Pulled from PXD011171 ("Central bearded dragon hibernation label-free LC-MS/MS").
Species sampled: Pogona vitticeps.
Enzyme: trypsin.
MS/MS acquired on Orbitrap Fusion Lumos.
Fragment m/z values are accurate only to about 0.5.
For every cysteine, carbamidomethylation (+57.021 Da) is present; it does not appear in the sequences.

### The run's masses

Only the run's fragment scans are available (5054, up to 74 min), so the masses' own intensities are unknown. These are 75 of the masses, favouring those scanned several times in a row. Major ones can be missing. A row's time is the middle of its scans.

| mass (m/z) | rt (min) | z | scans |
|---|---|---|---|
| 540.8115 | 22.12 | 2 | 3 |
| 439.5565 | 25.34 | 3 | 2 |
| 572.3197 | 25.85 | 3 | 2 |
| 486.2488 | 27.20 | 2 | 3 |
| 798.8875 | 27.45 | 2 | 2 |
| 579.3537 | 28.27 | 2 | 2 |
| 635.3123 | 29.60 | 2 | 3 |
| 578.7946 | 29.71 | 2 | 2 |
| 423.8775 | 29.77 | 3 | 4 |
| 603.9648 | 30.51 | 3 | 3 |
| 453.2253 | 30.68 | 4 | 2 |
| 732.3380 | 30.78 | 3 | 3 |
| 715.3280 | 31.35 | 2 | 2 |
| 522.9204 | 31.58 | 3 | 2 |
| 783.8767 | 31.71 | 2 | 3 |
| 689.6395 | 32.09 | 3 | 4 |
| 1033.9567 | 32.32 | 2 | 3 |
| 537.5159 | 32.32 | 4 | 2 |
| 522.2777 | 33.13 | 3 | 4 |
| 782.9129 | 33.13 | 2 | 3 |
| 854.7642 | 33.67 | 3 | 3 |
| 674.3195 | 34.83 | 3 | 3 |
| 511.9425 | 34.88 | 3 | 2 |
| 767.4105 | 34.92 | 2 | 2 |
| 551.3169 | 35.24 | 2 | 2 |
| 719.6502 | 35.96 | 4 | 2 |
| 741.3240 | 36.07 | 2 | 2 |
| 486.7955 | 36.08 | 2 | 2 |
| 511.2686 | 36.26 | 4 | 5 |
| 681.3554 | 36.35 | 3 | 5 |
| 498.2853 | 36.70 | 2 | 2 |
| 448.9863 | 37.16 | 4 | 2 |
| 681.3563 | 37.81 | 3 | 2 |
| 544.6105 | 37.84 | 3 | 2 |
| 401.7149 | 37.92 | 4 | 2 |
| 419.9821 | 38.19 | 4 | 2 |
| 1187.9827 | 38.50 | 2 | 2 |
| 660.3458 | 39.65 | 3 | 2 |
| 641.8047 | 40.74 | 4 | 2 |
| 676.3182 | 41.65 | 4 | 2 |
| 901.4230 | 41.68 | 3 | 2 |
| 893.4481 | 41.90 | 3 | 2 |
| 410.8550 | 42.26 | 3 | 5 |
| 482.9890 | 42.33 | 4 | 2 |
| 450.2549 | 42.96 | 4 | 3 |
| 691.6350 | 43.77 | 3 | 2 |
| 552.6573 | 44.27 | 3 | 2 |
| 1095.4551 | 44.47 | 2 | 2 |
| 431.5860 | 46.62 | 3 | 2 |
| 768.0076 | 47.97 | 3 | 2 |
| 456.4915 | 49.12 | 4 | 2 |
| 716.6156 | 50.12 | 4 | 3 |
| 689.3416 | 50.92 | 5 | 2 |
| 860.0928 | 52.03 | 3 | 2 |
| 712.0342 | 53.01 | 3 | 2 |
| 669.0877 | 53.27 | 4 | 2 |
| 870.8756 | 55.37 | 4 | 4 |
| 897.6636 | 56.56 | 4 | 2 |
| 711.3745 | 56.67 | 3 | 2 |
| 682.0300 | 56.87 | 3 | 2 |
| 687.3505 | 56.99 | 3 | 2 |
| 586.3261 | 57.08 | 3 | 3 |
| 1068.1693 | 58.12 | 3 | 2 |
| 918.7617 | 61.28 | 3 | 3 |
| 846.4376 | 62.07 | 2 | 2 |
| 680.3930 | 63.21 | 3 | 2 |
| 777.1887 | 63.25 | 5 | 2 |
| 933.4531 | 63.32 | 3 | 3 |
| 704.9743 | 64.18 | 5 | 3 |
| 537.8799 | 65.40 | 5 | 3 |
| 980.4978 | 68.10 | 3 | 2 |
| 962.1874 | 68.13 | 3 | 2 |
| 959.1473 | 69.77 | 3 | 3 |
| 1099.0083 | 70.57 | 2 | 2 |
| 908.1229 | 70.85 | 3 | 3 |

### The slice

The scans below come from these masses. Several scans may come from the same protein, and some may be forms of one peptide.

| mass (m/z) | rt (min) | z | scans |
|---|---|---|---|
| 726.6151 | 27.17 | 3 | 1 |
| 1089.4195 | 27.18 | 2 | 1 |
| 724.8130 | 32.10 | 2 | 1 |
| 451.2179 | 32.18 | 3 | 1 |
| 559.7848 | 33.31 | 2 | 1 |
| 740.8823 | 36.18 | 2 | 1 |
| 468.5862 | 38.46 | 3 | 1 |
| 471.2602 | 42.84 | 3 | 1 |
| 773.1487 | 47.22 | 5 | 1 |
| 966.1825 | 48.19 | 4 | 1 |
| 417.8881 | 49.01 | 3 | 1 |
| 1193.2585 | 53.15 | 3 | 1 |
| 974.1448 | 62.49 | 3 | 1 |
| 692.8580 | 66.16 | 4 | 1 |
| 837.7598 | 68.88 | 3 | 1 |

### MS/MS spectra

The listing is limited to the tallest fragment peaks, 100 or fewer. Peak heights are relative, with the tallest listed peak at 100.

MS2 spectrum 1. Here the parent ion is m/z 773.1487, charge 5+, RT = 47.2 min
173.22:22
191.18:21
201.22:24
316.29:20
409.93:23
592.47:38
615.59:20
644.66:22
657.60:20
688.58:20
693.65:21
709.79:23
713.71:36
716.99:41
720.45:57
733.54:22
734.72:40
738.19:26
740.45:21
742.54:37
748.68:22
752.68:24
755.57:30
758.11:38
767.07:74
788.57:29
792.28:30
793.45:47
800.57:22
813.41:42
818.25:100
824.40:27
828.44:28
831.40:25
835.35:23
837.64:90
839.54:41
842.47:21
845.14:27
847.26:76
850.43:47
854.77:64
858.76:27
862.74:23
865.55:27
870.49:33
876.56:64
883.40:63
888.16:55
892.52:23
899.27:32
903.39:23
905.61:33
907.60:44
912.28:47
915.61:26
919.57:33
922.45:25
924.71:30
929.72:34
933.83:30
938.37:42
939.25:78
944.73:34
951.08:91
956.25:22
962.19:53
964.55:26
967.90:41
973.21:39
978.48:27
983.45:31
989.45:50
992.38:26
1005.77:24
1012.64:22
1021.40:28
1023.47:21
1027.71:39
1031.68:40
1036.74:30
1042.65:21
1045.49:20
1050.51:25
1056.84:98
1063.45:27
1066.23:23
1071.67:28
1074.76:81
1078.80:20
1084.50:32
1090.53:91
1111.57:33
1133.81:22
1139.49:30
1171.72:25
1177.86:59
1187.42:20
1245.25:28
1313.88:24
Best candidate: MSLDFTSDNPQHNGGISNATTPKRTGAPMDQPCCR (99%)
Protein: Endophilin-A1 isoform X2 (SH3GL2, A0ABM5FRX4)
Marked peaks:
* 592.47 = y(4)
* 720.45 = y(5)
* 835.35 = y(6)
* 1063.45 = y(8)
* 888.16 = y(15)++
* 1074.76 = y(19)++
* 716.99 = y(19)+++
* 1245.25 = y(23)++
* 1313.88 = y(24)++
* 989.45 = y(27)+++
* 1027.71 = y(28)+++
* 1056.84 = y(29)+++
* 1139.49 = y(31)+++
* 1177.86 = y(32)+++
* 1045.49 = y(8)-H2O
* 892.52 = b(17)-H2O++
* 191.18 = a(2)
* 1090.53 = y(30)+++ or b(10)-H2O

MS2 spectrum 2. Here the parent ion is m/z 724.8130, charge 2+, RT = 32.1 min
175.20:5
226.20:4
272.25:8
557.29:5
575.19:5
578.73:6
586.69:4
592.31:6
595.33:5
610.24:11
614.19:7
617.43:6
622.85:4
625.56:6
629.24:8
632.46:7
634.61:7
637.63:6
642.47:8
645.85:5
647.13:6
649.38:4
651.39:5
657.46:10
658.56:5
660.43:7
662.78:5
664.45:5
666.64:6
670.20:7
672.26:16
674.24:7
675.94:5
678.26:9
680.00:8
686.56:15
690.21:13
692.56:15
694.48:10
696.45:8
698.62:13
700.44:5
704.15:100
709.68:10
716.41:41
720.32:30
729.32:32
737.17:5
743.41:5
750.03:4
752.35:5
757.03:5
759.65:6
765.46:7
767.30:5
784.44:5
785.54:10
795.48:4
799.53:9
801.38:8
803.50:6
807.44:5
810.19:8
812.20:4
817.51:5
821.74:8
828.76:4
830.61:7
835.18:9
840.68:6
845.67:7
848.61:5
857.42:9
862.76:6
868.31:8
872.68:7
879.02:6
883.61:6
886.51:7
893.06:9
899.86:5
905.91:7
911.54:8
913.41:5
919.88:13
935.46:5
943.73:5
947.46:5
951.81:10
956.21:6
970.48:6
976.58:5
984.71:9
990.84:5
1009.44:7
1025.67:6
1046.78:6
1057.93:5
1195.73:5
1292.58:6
Against scan 1, this peptide measures about 2413.10 Da lighter. The peaks in common include that scan's y(4), y(5) and y(6).
Best candidate: RTGAPMDQPCCR (55%)
Protein: Endophilin-A1 isoform X2 (SH3GL2, A0ABM5FRX4), if the peptide is right
Marked peaks:
* 175.20 = y(1)
* 592.31 = y(4)
* 720.32 = y(5)
* 835.18 = y(6)
* 1292.58 = y(11)
* 614.19 = b(6)
* 729.32 = b(7)
* 857.42 = b(8)
* 575.19 = y(4)-NH3

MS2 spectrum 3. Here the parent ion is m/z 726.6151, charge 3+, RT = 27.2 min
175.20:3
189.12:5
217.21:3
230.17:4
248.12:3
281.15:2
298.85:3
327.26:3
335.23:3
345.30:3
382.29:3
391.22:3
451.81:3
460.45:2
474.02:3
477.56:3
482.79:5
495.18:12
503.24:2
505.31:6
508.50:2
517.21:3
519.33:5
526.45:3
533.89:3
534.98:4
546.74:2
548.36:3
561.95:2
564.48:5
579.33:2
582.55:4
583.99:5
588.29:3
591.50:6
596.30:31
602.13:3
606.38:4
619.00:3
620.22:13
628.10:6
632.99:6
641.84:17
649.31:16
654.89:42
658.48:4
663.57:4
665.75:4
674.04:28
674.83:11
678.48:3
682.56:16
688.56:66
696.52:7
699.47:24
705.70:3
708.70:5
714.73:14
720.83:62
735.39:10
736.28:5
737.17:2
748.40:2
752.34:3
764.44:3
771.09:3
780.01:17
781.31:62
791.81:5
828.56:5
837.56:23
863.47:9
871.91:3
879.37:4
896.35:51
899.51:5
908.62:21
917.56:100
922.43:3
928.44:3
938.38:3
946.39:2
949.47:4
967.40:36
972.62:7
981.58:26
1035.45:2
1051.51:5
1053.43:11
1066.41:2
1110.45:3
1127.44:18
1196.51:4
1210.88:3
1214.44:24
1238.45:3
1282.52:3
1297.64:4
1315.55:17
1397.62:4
Best candidate: DTKCDDKTSCADGQTCCR (99%)
Protein: Progranulin isoform X1 (GRN, A0A6J0U195)
Marked peaks:
* 175.20 = y(1)
* 335.23 = y(2)
* 495.18 = y(3)
* 596.30 = y(4)
* 781.31 = y(6)
* 896.35 = y(7)
* 967.40 = y(8)
* 1127.44 = y(9)
* 1214.44 = y(10)
* 1315.55 = y(11)
* 780.01 = y(13)++
* 837.56 = y(14)++
* 917.56 = y(15)++
* 981.58 = y(16)++
* 654.89 = y(16)+++
* 688.56 = y(17)+++
* 217.21 = b(2)
* 505.31 = b(4)
* 620.22 = b(5)
* 735.39 = b(6)
* 863.47 = b(7)
* 1051.51 = b(9)
* 1282.52 = b(11)
* 641.84 = b(11)++
* 1397.62 = b(12)
* 699.47 = b(12)++
* 791.81 = b(14)++
* 922.43 = b(16)++
* 908.62 = y(15)-H2O++
* 946.39 = b(8)-H2O
* 189.12 = a(2)
* 720.83 = parent-H2O+++
* 736.28 = b(6) isotope

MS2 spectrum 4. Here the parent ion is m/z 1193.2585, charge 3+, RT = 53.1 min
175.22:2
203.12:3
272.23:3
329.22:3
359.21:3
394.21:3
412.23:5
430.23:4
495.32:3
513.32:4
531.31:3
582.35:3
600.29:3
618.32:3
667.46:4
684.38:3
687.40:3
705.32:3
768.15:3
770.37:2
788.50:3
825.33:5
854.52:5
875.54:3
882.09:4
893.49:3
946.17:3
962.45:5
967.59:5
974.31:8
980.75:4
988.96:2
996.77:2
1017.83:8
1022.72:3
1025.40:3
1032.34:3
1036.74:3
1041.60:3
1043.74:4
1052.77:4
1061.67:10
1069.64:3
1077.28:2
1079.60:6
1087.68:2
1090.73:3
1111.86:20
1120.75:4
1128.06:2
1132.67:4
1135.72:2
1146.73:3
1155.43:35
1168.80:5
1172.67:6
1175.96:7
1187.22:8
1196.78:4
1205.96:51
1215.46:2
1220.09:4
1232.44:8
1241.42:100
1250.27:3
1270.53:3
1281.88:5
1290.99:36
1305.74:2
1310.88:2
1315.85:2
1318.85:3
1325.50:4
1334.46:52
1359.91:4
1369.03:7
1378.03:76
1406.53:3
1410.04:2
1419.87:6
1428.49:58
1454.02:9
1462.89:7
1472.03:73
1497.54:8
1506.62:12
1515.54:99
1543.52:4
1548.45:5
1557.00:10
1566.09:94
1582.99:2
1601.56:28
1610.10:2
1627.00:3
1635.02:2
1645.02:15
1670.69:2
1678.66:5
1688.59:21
Best candidate: TTSSATSSTSSVATSTSSGQLNRPNSIIGITSAYSR (99%)
Protein: Protein phosphatase 1 regulatory subunit (PPP1R12A, A0ABM5GFJ5)
Marked peaks:
* 684.38 = y(6)
* 854.52 = y(8)
* 967.59 = y(9)
* 974.31 = y(18)++
* 1111.86 = y(21)++
* 1155.43 = y(22)++
* 1241.42 = y(24)++
* 1290.99 = y(25)++
* 1334.46 = y(26)++
* 1378.03 = y(27)++
* 1428.49 = y(28)++
* 1472.03 = y(29)++
* 1515.54 = y(30)++
* 1566.09 = y(31)++
* 1601.56 = y(32)++
* 1645.02 = y(33)++
* 203.12 = b(2)
* 1557.00 = y(31)-H2O++
* 359.21 = b(4)-H2O
* 430.23 = b(5)-H2O
* 531.31 = b(6)-H2O
* 618.32 = b(7)-H2O
* 705.32 = b(8)-H2O
* 1205.96 = y(23)++ or b(25)++
* 1506.62 = y(30)-H2O++ or y(30)-NH3++
* 1688.59 = y(34)++ or b(19)

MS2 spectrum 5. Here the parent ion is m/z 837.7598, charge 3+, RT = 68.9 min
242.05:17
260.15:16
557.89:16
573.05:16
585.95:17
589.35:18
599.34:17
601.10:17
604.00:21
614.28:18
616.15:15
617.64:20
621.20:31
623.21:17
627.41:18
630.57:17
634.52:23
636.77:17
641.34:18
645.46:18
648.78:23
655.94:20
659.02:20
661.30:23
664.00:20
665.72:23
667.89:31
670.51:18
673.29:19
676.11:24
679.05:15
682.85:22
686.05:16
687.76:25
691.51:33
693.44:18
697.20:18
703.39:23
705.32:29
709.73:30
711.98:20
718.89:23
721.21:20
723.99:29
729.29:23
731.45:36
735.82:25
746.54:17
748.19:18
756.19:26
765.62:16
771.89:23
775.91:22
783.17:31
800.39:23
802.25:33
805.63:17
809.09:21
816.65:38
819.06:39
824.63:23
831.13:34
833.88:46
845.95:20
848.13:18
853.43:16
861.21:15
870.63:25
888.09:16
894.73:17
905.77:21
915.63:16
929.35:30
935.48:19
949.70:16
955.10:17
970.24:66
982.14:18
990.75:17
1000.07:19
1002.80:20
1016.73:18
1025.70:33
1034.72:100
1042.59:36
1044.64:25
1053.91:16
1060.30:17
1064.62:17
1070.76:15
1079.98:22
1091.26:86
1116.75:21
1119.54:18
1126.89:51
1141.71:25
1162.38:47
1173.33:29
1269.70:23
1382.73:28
Best candidate: STAALEEDAQILKVIEAYCTSAK (99%)
Protein: Rho guanine nucleotide exchange factor 7 isoform X1 (ARHGEF7, A0ABM5FZ86)
Marked peaks:
* 729.29 = y(6)
* 800.39 = y(7)
* 929.35 = y(8)
* 1042.59 = y(9)
* 1141.71 = y(10)
* 1269.70 = y(11)
* 1382.73 = y(12)
* 905.77 = y(16)++
* 970.24 = y(17)++
* 1034.72 = y(18)++
* 1091.26 = y(19)++
* 1126.89 = y(20)++
* 1162.38 = y(21)++
* 260.15 = b(3)
* 686.05 = b(13)++
* 242.05 = b(3)-H2O
* 783.17 = b(15)-H2O++

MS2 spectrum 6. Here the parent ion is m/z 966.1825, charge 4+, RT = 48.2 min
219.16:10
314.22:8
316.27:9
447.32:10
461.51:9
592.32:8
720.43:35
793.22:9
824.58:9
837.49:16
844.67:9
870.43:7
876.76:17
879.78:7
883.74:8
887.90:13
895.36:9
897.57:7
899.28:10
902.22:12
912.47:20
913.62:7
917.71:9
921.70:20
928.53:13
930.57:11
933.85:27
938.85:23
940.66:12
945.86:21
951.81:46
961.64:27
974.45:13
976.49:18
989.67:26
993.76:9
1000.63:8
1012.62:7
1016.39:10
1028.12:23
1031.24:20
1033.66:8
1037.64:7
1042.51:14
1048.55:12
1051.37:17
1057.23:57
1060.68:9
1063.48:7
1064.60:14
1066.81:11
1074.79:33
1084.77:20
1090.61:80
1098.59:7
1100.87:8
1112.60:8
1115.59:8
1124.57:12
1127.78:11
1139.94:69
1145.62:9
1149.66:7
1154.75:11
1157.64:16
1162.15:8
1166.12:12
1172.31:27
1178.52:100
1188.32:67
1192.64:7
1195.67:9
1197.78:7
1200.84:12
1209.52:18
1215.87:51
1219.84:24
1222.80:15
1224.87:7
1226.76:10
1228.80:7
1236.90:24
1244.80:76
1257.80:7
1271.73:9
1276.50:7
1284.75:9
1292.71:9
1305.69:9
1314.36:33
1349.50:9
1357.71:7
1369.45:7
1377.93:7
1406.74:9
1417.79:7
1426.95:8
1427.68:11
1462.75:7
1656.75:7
The same neutral mass as scan 1, in a different charge state. Shared peaks include that scan's y(4), y(5), y(8), y(15)++ and y(19)++.
Best candidate: MSLDFTSDNPQHNGGISNATTPKRTGAPMDQPCCR (99%)
Protein: Endophilin-A1 isoform X2 (SH3GL2, A0ABM5FRX4)
Marked peaks:
* 592.32 = y(4)
* 720.43 = y(5)
* 1063.48 = y(8)
* 1292.71 = y(11)
* 837.49 = y(14)++
* 887.90 = y(15)++
* 974.45 = y(17)++
* 1031.24 = y(18)++
* 1074.79 = y(19)++
* 1188.32 = y(22)++
* 1377.93 = y(25)++
* 219.16 = b(2)
* 447.32 = b(4)
* 897.57 = b(8)
* 1656.75 = y(14)-NH3
* 314.22 = b(3)-H2O
* 1090.61 = y(30)+++ or b(10)-H2O

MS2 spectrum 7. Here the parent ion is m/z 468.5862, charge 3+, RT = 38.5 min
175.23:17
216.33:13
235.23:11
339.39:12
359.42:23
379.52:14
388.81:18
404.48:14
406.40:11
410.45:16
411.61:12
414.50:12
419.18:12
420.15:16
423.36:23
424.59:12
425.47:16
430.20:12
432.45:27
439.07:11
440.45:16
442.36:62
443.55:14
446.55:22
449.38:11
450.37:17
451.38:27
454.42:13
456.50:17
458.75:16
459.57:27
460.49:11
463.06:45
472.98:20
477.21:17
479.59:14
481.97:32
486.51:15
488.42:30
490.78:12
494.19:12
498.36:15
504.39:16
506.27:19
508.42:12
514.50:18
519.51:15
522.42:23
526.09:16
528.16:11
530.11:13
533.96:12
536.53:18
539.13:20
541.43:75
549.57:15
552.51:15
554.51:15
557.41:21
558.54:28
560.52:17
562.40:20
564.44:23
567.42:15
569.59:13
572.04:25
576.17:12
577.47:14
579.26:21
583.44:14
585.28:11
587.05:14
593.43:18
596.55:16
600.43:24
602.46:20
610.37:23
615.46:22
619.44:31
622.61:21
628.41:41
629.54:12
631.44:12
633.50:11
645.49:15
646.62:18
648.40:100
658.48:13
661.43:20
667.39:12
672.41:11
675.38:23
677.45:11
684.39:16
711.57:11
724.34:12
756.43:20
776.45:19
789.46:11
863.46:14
Best candidate: RGLDVSKCEIAR (99%)
Protein: Coronin (CORO6, A0ABM5ENN1)
Marked peaks:
* 175.23 = y(1)
* 359.42 = y(3)
* 488.42 = y(4)
* 648.40 = y(5)
* 776.45 = y(6)
* 388.81 = y(6)++
* 863.46 = y(7)
* 432.45 = y(7)++
* 481.97 = y(8)++
* 442.36 = b(4)
* 541.43 = b(5)
* 628.41 = b(6)
* 631.44 = y(5)-NH3
* 615.46 = b(11)++ or y(11)-H2O++
* 463.06 = parent-H2O+++
* 443.55 = b(4) isotope
* 629.54 = b(6) isotope

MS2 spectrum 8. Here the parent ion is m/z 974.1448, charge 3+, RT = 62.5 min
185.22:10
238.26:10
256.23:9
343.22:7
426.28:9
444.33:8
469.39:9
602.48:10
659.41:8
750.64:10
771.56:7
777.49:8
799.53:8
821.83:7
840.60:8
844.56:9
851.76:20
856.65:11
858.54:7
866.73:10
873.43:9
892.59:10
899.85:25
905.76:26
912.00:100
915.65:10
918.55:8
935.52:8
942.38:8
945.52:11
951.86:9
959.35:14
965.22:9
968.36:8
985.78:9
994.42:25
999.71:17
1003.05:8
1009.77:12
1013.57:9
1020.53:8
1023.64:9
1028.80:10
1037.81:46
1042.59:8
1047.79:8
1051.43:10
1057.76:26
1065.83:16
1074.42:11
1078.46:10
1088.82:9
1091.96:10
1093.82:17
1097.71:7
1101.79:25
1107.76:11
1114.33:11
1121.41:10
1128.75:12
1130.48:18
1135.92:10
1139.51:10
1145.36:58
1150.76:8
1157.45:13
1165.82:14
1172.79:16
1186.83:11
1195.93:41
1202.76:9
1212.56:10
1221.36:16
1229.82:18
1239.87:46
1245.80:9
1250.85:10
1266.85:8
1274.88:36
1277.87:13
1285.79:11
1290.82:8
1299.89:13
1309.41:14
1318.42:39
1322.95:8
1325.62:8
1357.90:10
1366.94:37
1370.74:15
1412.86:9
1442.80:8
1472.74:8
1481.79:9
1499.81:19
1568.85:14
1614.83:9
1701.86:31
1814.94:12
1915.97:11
Best candidate: GMPSASTSQSATISDEEIERQLKALGVD (99%)
Protein: Charged multivesicular body protein 2b (CHMP2B, A0A6J0V1A3)
Marked peaks:
* 602.48 = y(6)
* 999.71 = y(9)
* 1128.75 = y(10)
* 1370.74 = y(12)
* 1499.81 = y(13)
* 750.64 = y(13)++
* 1614.83 = y(14)
* 1701.86 = y(15)
* 851.76 = y(15)++
* 1814.94 = y(16)
* 1915.97 = y(17)
* 994.42 = y(18)++
* 1037.81 = y(19)++
* 1101.79 = y(20)++
* 1145.36 = y(21)++
* 1195.93 = y(22)++
* 1274.88 = y(24)++
* 1318.42 = y(25)++
* 1366.94 = y(26)++
* 444.33 = b(5)
* 840.60 = b(17)++
* 1481.79 = y(13)-H2O
* 1250.85 = b(24)-H2O++
* 1078.46 = a(12)
* 968.36 = parent-H2O+++

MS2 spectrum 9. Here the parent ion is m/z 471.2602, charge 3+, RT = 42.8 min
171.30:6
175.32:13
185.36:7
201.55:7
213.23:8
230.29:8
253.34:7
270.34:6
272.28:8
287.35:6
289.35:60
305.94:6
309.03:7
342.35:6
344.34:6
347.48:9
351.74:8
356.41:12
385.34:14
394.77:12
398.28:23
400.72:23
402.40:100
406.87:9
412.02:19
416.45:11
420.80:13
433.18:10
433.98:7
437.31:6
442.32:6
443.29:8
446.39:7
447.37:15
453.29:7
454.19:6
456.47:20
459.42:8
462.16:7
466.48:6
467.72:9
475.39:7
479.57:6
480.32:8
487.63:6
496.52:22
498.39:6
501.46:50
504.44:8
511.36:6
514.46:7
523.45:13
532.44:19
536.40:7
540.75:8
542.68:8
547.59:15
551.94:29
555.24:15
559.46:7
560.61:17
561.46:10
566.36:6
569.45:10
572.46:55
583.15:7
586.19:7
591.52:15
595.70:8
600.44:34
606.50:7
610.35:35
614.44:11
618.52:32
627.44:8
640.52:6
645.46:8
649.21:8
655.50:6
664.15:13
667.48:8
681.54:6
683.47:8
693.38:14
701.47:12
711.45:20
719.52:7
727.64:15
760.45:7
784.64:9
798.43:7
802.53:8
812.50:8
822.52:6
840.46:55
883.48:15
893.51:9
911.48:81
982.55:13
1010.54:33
Best candidate: LRQPDTEAVLGGR (99%)
Protein: Methylosome subunit pICln (CLNS1A, A0A6J0V132)
Marked peaks:
* 289.35 = y(3)
* 402.40 = y(4)
* 501.46 = y(5)
* 572.46 = y(6)
* 701.47 = y(7)
* 802.53 = y(8)
* 459.42 = y(9)++
* 270.34 = b(2)
* 398.28 = b(3)
* 610.35 = b(5)
* 711.45 = b(6)
* 356.41 = b(6)++
* 840.46 = b(7)
* 420.80 = b(7)++
* 911.48 = b(8)
* 456.47 = b(8)++
* 1010.54 = b(9)
* 693.38 = b(6)-H2O
* 893.51 = b(8)-H2O
* 447.37 = b(8)-H2O++
* 683.47 = y(7)-H2O or a(6)

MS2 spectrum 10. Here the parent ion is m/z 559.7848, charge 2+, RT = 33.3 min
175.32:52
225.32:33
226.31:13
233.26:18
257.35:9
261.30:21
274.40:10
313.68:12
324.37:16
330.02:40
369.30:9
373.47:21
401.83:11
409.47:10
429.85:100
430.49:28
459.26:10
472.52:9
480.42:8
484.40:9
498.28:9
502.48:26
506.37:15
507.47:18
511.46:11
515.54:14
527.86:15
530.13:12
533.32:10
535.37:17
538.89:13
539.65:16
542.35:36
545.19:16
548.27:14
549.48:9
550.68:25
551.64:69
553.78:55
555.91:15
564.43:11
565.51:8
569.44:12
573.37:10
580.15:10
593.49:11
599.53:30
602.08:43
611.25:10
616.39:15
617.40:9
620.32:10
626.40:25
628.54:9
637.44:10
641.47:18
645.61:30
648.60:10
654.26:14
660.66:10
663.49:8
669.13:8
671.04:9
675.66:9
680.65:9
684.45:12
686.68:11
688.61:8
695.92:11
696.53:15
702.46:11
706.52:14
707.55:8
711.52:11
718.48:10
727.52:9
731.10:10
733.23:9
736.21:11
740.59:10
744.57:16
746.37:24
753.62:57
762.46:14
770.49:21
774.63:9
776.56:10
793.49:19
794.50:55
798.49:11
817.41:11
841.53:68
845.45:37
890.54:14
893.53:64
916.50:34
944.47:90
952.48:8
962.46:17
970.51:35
Best candidate: MEAEREVVR (98%)
Protein: Complexin-1 (CPLX1, A0A6J0UPU5)
Marked peaks:
* 175.32 = y(1)
* 274.40 = y(2)
* 373.47 = y(3)
* 502.48 = y(4)
* 330.02 = y(5)++
* 429.85 = y(7)++
* 261.30 = b(2)
* 746.37 = b(6)
* 845.45 = b(7)
* 944.47 = b(8)
* 233.26 = a(2)

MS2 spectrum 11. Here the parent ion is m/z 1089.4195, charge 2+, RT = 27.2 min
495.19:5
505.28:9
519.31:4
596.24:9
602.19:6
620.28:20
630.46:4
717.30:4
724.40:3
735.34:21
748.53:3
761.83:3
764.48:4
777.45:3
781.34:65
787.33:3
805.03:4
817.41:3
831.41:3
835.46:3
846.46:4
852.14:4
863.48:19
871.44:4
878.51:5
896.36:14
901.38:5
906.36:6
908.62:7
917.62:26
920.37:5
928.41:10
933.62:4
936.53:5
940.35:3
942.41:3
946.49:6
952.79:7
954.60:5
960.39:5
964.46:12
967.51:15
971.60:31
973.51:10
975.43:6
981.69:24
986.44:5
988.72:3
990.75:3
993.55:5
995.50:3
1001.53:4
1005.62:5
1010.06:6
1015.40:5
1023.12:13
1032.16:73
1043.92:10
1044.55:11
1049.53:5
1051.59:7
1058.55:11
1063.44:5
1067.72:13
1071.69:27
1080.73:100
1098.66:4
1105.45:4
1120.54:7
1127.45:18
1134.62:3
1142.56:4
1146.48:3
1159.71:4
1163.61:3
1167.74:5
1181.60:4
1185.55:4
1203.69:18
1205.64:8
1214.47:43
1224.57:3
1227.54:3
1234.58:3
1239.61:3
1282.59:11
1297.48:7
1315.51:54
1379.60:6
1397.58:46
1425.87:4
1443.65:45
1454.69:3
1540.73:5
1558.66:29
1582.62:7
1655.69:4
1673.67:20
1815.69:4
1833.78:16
Same neutral mass as scan 3, in a different charge state and at about the same time. The peaks in common include scan 3's y(6), y(7), y(8), y(9), y(10), y(11), y(15)++ and y(16)++.
Best candidate: DTKCDDKTSCADGQTCCR (99%)
Protein: Progranulin isoform X1 (GRN, A0A6J0U195)
Marked peaks:
* 495.19 = y(3)
* 596.24 = y(4)
* 724.40 = y(5)
* 781.34 = y(6)
* 896.36 = y(7)
* 967.51 = y(8)
* 1127.45 = y(9)
* 1214.47 = y(10)
* 1315.51 = y(11)
* 1443.65 = y(12)
* 1558.66 = y(13)
* 1673.67 = y(14)
* 1833.78 = y(15)
* 917.62 = y(15)++
* 981.69 = y(16)++
* 1032.16 = y(17)++
* 505.28 = b(4)
* 620.28 = b(5)
* 735.34 = b(6)
* 863.48 = b(7)
* 964.46 = b(8)
* 1051.59 = b(9)
* 1282.59 = b(11)
* 1397.58 = b(12)
* 1454.69 = b(13)
* 1582.62 = b(14)
* 1297.48 = y(11)-H2O
* 1540.73 = y(13)-H2O
* 1023.12 = y(17)-H2O++
* 602.19 = b(5)-H2O
* 717.30 = b(6)-H2O
* 846.46 = b(7)-NH3
* 946.49 = b(8)-H2O
* 1379.60 = b(12)-H2O
* 835.46 = a(7)
* 936.53 = a(8)
* 1080.73 = parent-H2O++

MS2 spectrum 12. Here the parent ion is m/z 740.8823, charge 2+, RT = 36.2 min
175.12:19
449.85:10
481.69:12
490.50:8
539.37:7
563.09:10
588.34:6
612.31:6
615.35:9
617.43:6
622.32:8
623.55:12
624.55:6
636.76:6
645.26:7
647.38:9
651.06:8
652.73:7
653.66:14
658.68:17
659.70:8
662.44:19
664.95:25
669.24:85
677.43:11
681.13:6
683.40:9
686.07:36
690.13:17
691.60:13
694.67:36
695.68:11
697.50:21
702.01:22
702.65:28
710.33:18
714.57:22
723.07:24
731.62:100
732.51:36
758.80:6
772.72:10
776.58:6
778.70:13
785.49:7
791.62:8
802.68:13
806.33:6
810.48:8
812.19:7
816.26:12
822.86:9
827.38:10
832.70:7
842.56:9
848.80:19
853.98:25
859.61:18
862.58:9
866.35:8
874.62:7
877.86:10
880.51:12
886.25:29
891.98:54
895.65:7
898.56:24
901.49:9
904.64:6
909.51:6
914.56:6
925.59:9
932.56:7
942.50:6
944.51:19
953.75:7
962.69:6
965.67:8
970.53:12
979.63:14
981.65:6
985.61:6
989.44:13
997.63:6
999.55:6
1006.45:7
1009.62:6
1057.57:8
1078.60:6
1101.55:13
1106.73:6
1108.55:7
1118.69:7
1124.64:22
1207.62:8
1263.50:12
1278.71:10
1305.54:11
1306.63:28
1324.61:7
Against scan 10, the neutral mass is about 362.19 Da heavier. Recurring here: that scan's y(1). Shifted by that mass: that scan's b(2) to 623.55 (b(5) here), b(6) to 1108.55 (b(9) here), b(7) to 1207.62 (b(10) here), b(8) to 1306.63 (b(11) here).
Best candidate: YAKMEAEREVVR (98%)
Protein: Complexin-1 (CPLX1, A0A6J0UPU5)
Marked peaks:
* 175.12 = y(1)
* 658.68 = y(5)
* 1118.69 = y(9)
* 623.55 = b(5)
* 694.67 = b(6)
* 979.63 = b(8)
* 1108.55 = b(9)
* 1207.62 = b(10)
* 1306.63 = b(11)
* 970.53 = y(8)-NH3
* 677.43 = b(6)-NH3
* 806.33 = b(7)-NH3
* 962.69 = b(8)-NH3
* 731.62 = parent-H2O++
* 624.55 = b(5) isotope
* 695.68 = b(6) isotope

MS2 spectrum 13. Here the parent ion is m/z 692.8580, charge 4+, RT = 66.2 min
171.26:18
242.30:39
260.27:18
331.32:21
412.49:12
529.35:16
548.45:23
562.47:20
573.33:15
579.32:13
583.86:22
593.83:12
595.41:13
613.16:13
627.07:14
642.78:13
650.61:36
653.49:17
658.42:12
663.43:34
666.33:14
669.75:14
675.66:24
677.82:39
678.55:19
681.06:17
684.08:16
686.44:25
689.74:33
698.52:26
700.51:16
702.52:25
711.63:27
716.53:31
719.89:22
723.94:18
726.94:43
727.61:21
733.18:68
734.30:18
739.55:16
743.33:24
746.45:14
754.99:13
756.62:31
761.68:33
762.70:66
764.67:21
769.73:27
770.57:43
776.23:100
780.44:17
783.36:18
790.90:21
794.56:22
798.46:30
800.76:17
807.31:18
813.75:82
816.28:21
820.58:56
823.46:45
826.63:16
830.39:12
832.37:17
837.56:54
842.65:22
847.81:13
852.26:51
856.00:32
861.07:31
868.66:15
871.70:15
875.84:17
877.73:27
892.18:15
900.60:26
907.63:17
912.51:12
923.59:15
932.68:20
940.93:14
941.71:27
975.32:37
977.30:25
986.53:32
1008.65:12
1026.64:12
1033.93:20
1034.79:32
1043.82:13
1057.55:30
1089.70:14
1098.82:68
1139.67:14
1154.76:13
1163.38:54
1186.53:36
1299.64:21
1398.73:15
Compared with scan 5, this peptide measures about 257.15 Da heavier. Shared peaks include that scan's b(3). Shifted by that mass: scan 5's y(6) to 986.53 (y(8) here), y(7) to 1057.55 (y(9) here), y(8) to 1186.53 (y(10) here), y(9) to 1299.64 (y(11) here), y(10) to 1398.73 (y(12) here).
Best candidate: STAALEEDAQILKVIEAYCTSAKTR (99%)
Protein: Rho guanine nucleotide exchange factor 7 isoform X1 (ARHGEF7, A0ABM5FZ86)
Marked peaks:
* 562.47 = y(5)
* 663.43 = y(6)
* 823.46 = y(7)
* 412.49 = y(7)++
* 986.53 = y(8)
* 1057.55 = y(9)
* 529.35 = y(9)++
* 1186.53 = y(10)
* 593.83 = y(10)++
* 1299.64 = y(11)
* 650.61 = y(11)++
* 1398.73 = y(12)
* 820.58 = y(14)++
* 940.93 = y(16)++
* 1098.82 = y(19)++
* 733.18 = y(19)+++
* 1163.38 = y(20)++
* 813.75 = y(21)+++
* 837.56 = y(22)+++
* 861.07 = y(23)+++
* 260.27 = b(3)
* 331.32 = b(4)
* 573.33 = b(6)
* 702.52 = b(7)
* 892.18 = b(17)++

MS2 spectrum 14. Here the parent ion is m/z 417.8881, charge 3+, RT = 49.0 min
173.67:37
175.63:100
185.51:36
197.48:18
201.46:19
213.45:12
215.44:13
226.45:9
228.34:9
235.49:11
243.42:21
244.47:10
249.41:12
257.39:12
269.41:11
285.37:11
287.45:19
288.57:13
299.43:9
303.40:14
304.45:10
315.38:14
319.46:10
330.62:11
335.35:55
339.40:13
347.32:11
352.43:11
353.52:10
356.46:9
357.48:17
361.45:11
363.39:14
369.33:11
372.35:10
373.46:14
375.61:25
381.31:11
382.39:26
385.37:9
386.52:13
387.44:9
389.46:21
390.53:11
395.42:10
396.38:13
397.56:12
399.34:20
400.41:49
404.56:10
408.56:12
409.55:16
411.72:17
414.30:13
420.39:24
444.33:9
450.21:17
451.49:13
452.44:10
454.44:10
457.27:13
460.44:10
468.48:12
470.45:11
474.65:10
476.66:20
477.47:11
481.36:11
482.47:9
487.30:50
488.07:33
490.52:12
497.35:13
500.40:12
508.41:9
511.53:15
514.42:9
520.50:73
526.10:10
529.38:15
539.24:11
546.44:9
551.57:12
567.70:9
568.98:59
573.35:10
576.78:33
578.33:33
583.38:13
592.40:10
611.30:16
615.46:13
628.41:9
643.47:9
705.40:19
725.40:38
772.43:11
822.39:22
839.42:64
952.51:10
Best candidate: VLSLNFKDCR (99%)
Protein: Ras GTPase-activating protein-binding protein 1 isoform X1 (G3BP1, A0A6J0V766)
Marked peaks:
* 335.35 = y(2)
* 450.21 = y(3)
* 578.33 = y(4)
* 725.40 = y(5)
* 363.39 = y(5)++
* 839.42 = y(6)
* 420.39 = y(6)++
* 952.51 = y(7)
* 520.50 = y(8)++
* 576.78 = y(9)++

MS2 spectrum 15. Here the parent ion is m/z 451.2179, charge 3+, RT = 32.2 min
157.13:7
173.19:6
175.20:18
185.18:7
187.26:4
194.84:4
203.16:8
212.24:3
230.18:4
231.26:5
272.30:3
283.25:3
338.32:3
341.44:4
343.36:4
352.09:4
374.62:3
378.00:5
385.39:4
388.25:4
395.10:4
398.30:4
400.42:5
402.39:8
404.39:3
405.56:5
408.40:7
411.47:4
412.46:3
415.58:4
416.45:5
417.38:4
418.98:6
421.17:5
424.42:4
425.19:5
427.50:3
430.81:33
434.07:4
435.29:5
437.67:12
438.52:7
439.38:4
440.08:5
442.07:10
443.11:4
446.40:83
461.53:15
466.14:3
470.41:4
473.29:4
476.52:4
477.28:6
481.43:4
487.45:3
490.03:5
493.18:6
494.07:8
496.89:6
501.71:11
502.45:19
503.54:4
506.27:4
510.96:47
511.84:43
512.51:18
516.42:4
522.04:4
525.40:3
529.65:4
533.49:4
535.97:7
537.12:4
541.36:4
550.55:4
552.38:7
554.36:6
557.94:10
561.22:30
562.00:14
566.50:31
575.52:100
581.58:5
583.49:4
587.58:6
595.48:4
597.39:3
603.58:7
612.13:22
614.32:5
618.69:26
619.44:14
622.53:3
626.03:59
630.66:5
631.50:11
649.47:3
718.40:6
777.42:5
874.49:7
Best candidate: TTEEPYHRYR (99%)
Protein: Protein phosphatase 1 regulatory subunit (PPP1R12A, A0ABM5GFJ5)
Marked peaks:
* 175.20 = y(1)
* 338.32 = y(2)
* 631.50 = y(4)
* 446.40 = y(6)++
* 510.96 = y(7)++
* 575.52 = y(8)++
* 626.03 = y(9)++
* 203.16 = b(2)
* 501.71 = y(7)-H2O++
* 566.50 = y(8)-H2O++

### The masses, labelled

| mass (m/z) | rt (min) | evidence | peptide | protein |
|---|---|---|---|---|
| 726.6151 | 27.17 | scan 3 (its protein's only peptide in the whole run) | DTKCDDKTSCADGQTCCR | GRN (rests on one peptide) |
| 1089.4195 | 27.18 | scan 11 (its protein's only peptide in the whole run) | DTKCDDKTSCADGQTCCR | GRN (rests on one peptide) |
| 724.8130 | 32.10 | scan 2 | RTGAPMDQPCCR (uncertain) | SH3GL2, if the peptide is right |
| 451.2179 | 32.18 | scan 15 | TTEEPYHRYR | PPP1R12A |
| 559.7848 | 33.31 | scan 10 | MEAEREVVR | CPLX1 |
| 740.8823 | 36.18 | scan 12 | YAKMEAEREVVR | CPLX1 |
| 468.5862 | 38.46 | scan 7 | RGLDVSKCEIAR | CORO6 |
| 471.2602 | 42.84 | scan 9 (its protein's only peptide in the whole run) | LRQPDTEAVLGGR | CLNS1A (rests on one peptide) |
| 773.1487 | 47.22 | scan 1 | MSLDFTSDNPQHNGGISNATTPKRTGAPMDQPCCR | SH3GL2 |
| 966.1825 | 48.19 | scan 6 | MSLDFTSDNPQHNGGISNATTPKRTGAPMDQPCCR | SH3GL2 |
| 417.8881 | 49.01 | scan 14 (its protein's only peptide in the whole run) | VLSLNFKDCR | G3BP1 (rests on one peptide) |
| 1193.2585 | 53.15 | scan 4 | TTSSATSSTSSVATSTSSGQLNRPNSIIGITSAYSR | PPP1R12A |
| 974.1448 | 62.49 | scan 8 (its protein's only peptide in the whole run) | GMPSASTSQSATISDEEIERQLKALGVD | CHMP2B (rests on one peptide) |
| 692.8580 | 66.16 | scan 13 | STAALEEDAQILKVIEAYCTSAKTR | ARHGEF7 |
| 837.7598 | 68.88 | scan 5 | STAALEEDAQILKVIEAYCTSAK | ARHGEF7 |

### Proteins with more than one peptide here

- Scans 4 and 15: 2 peptides of Protein phosphatase 1 regulatory subunit (PPP1R12A, A0ABM5GFJ5). These scans cover residues 763-808 of its 1022 residues.
- Scans 5 and 13: 2 peptides of Rho guanine nucleotide exchange factor 7 isoform X1 (ARHGEF7, A0ABM5FZ86). These scans cover residues 691-715 of its 871 residues.
- Scans 10 and 12: 2 peptides of Complexin-1 (CPLX1, A0A6J0UPU5). These scans cover residues 52-63 of its 134 residues.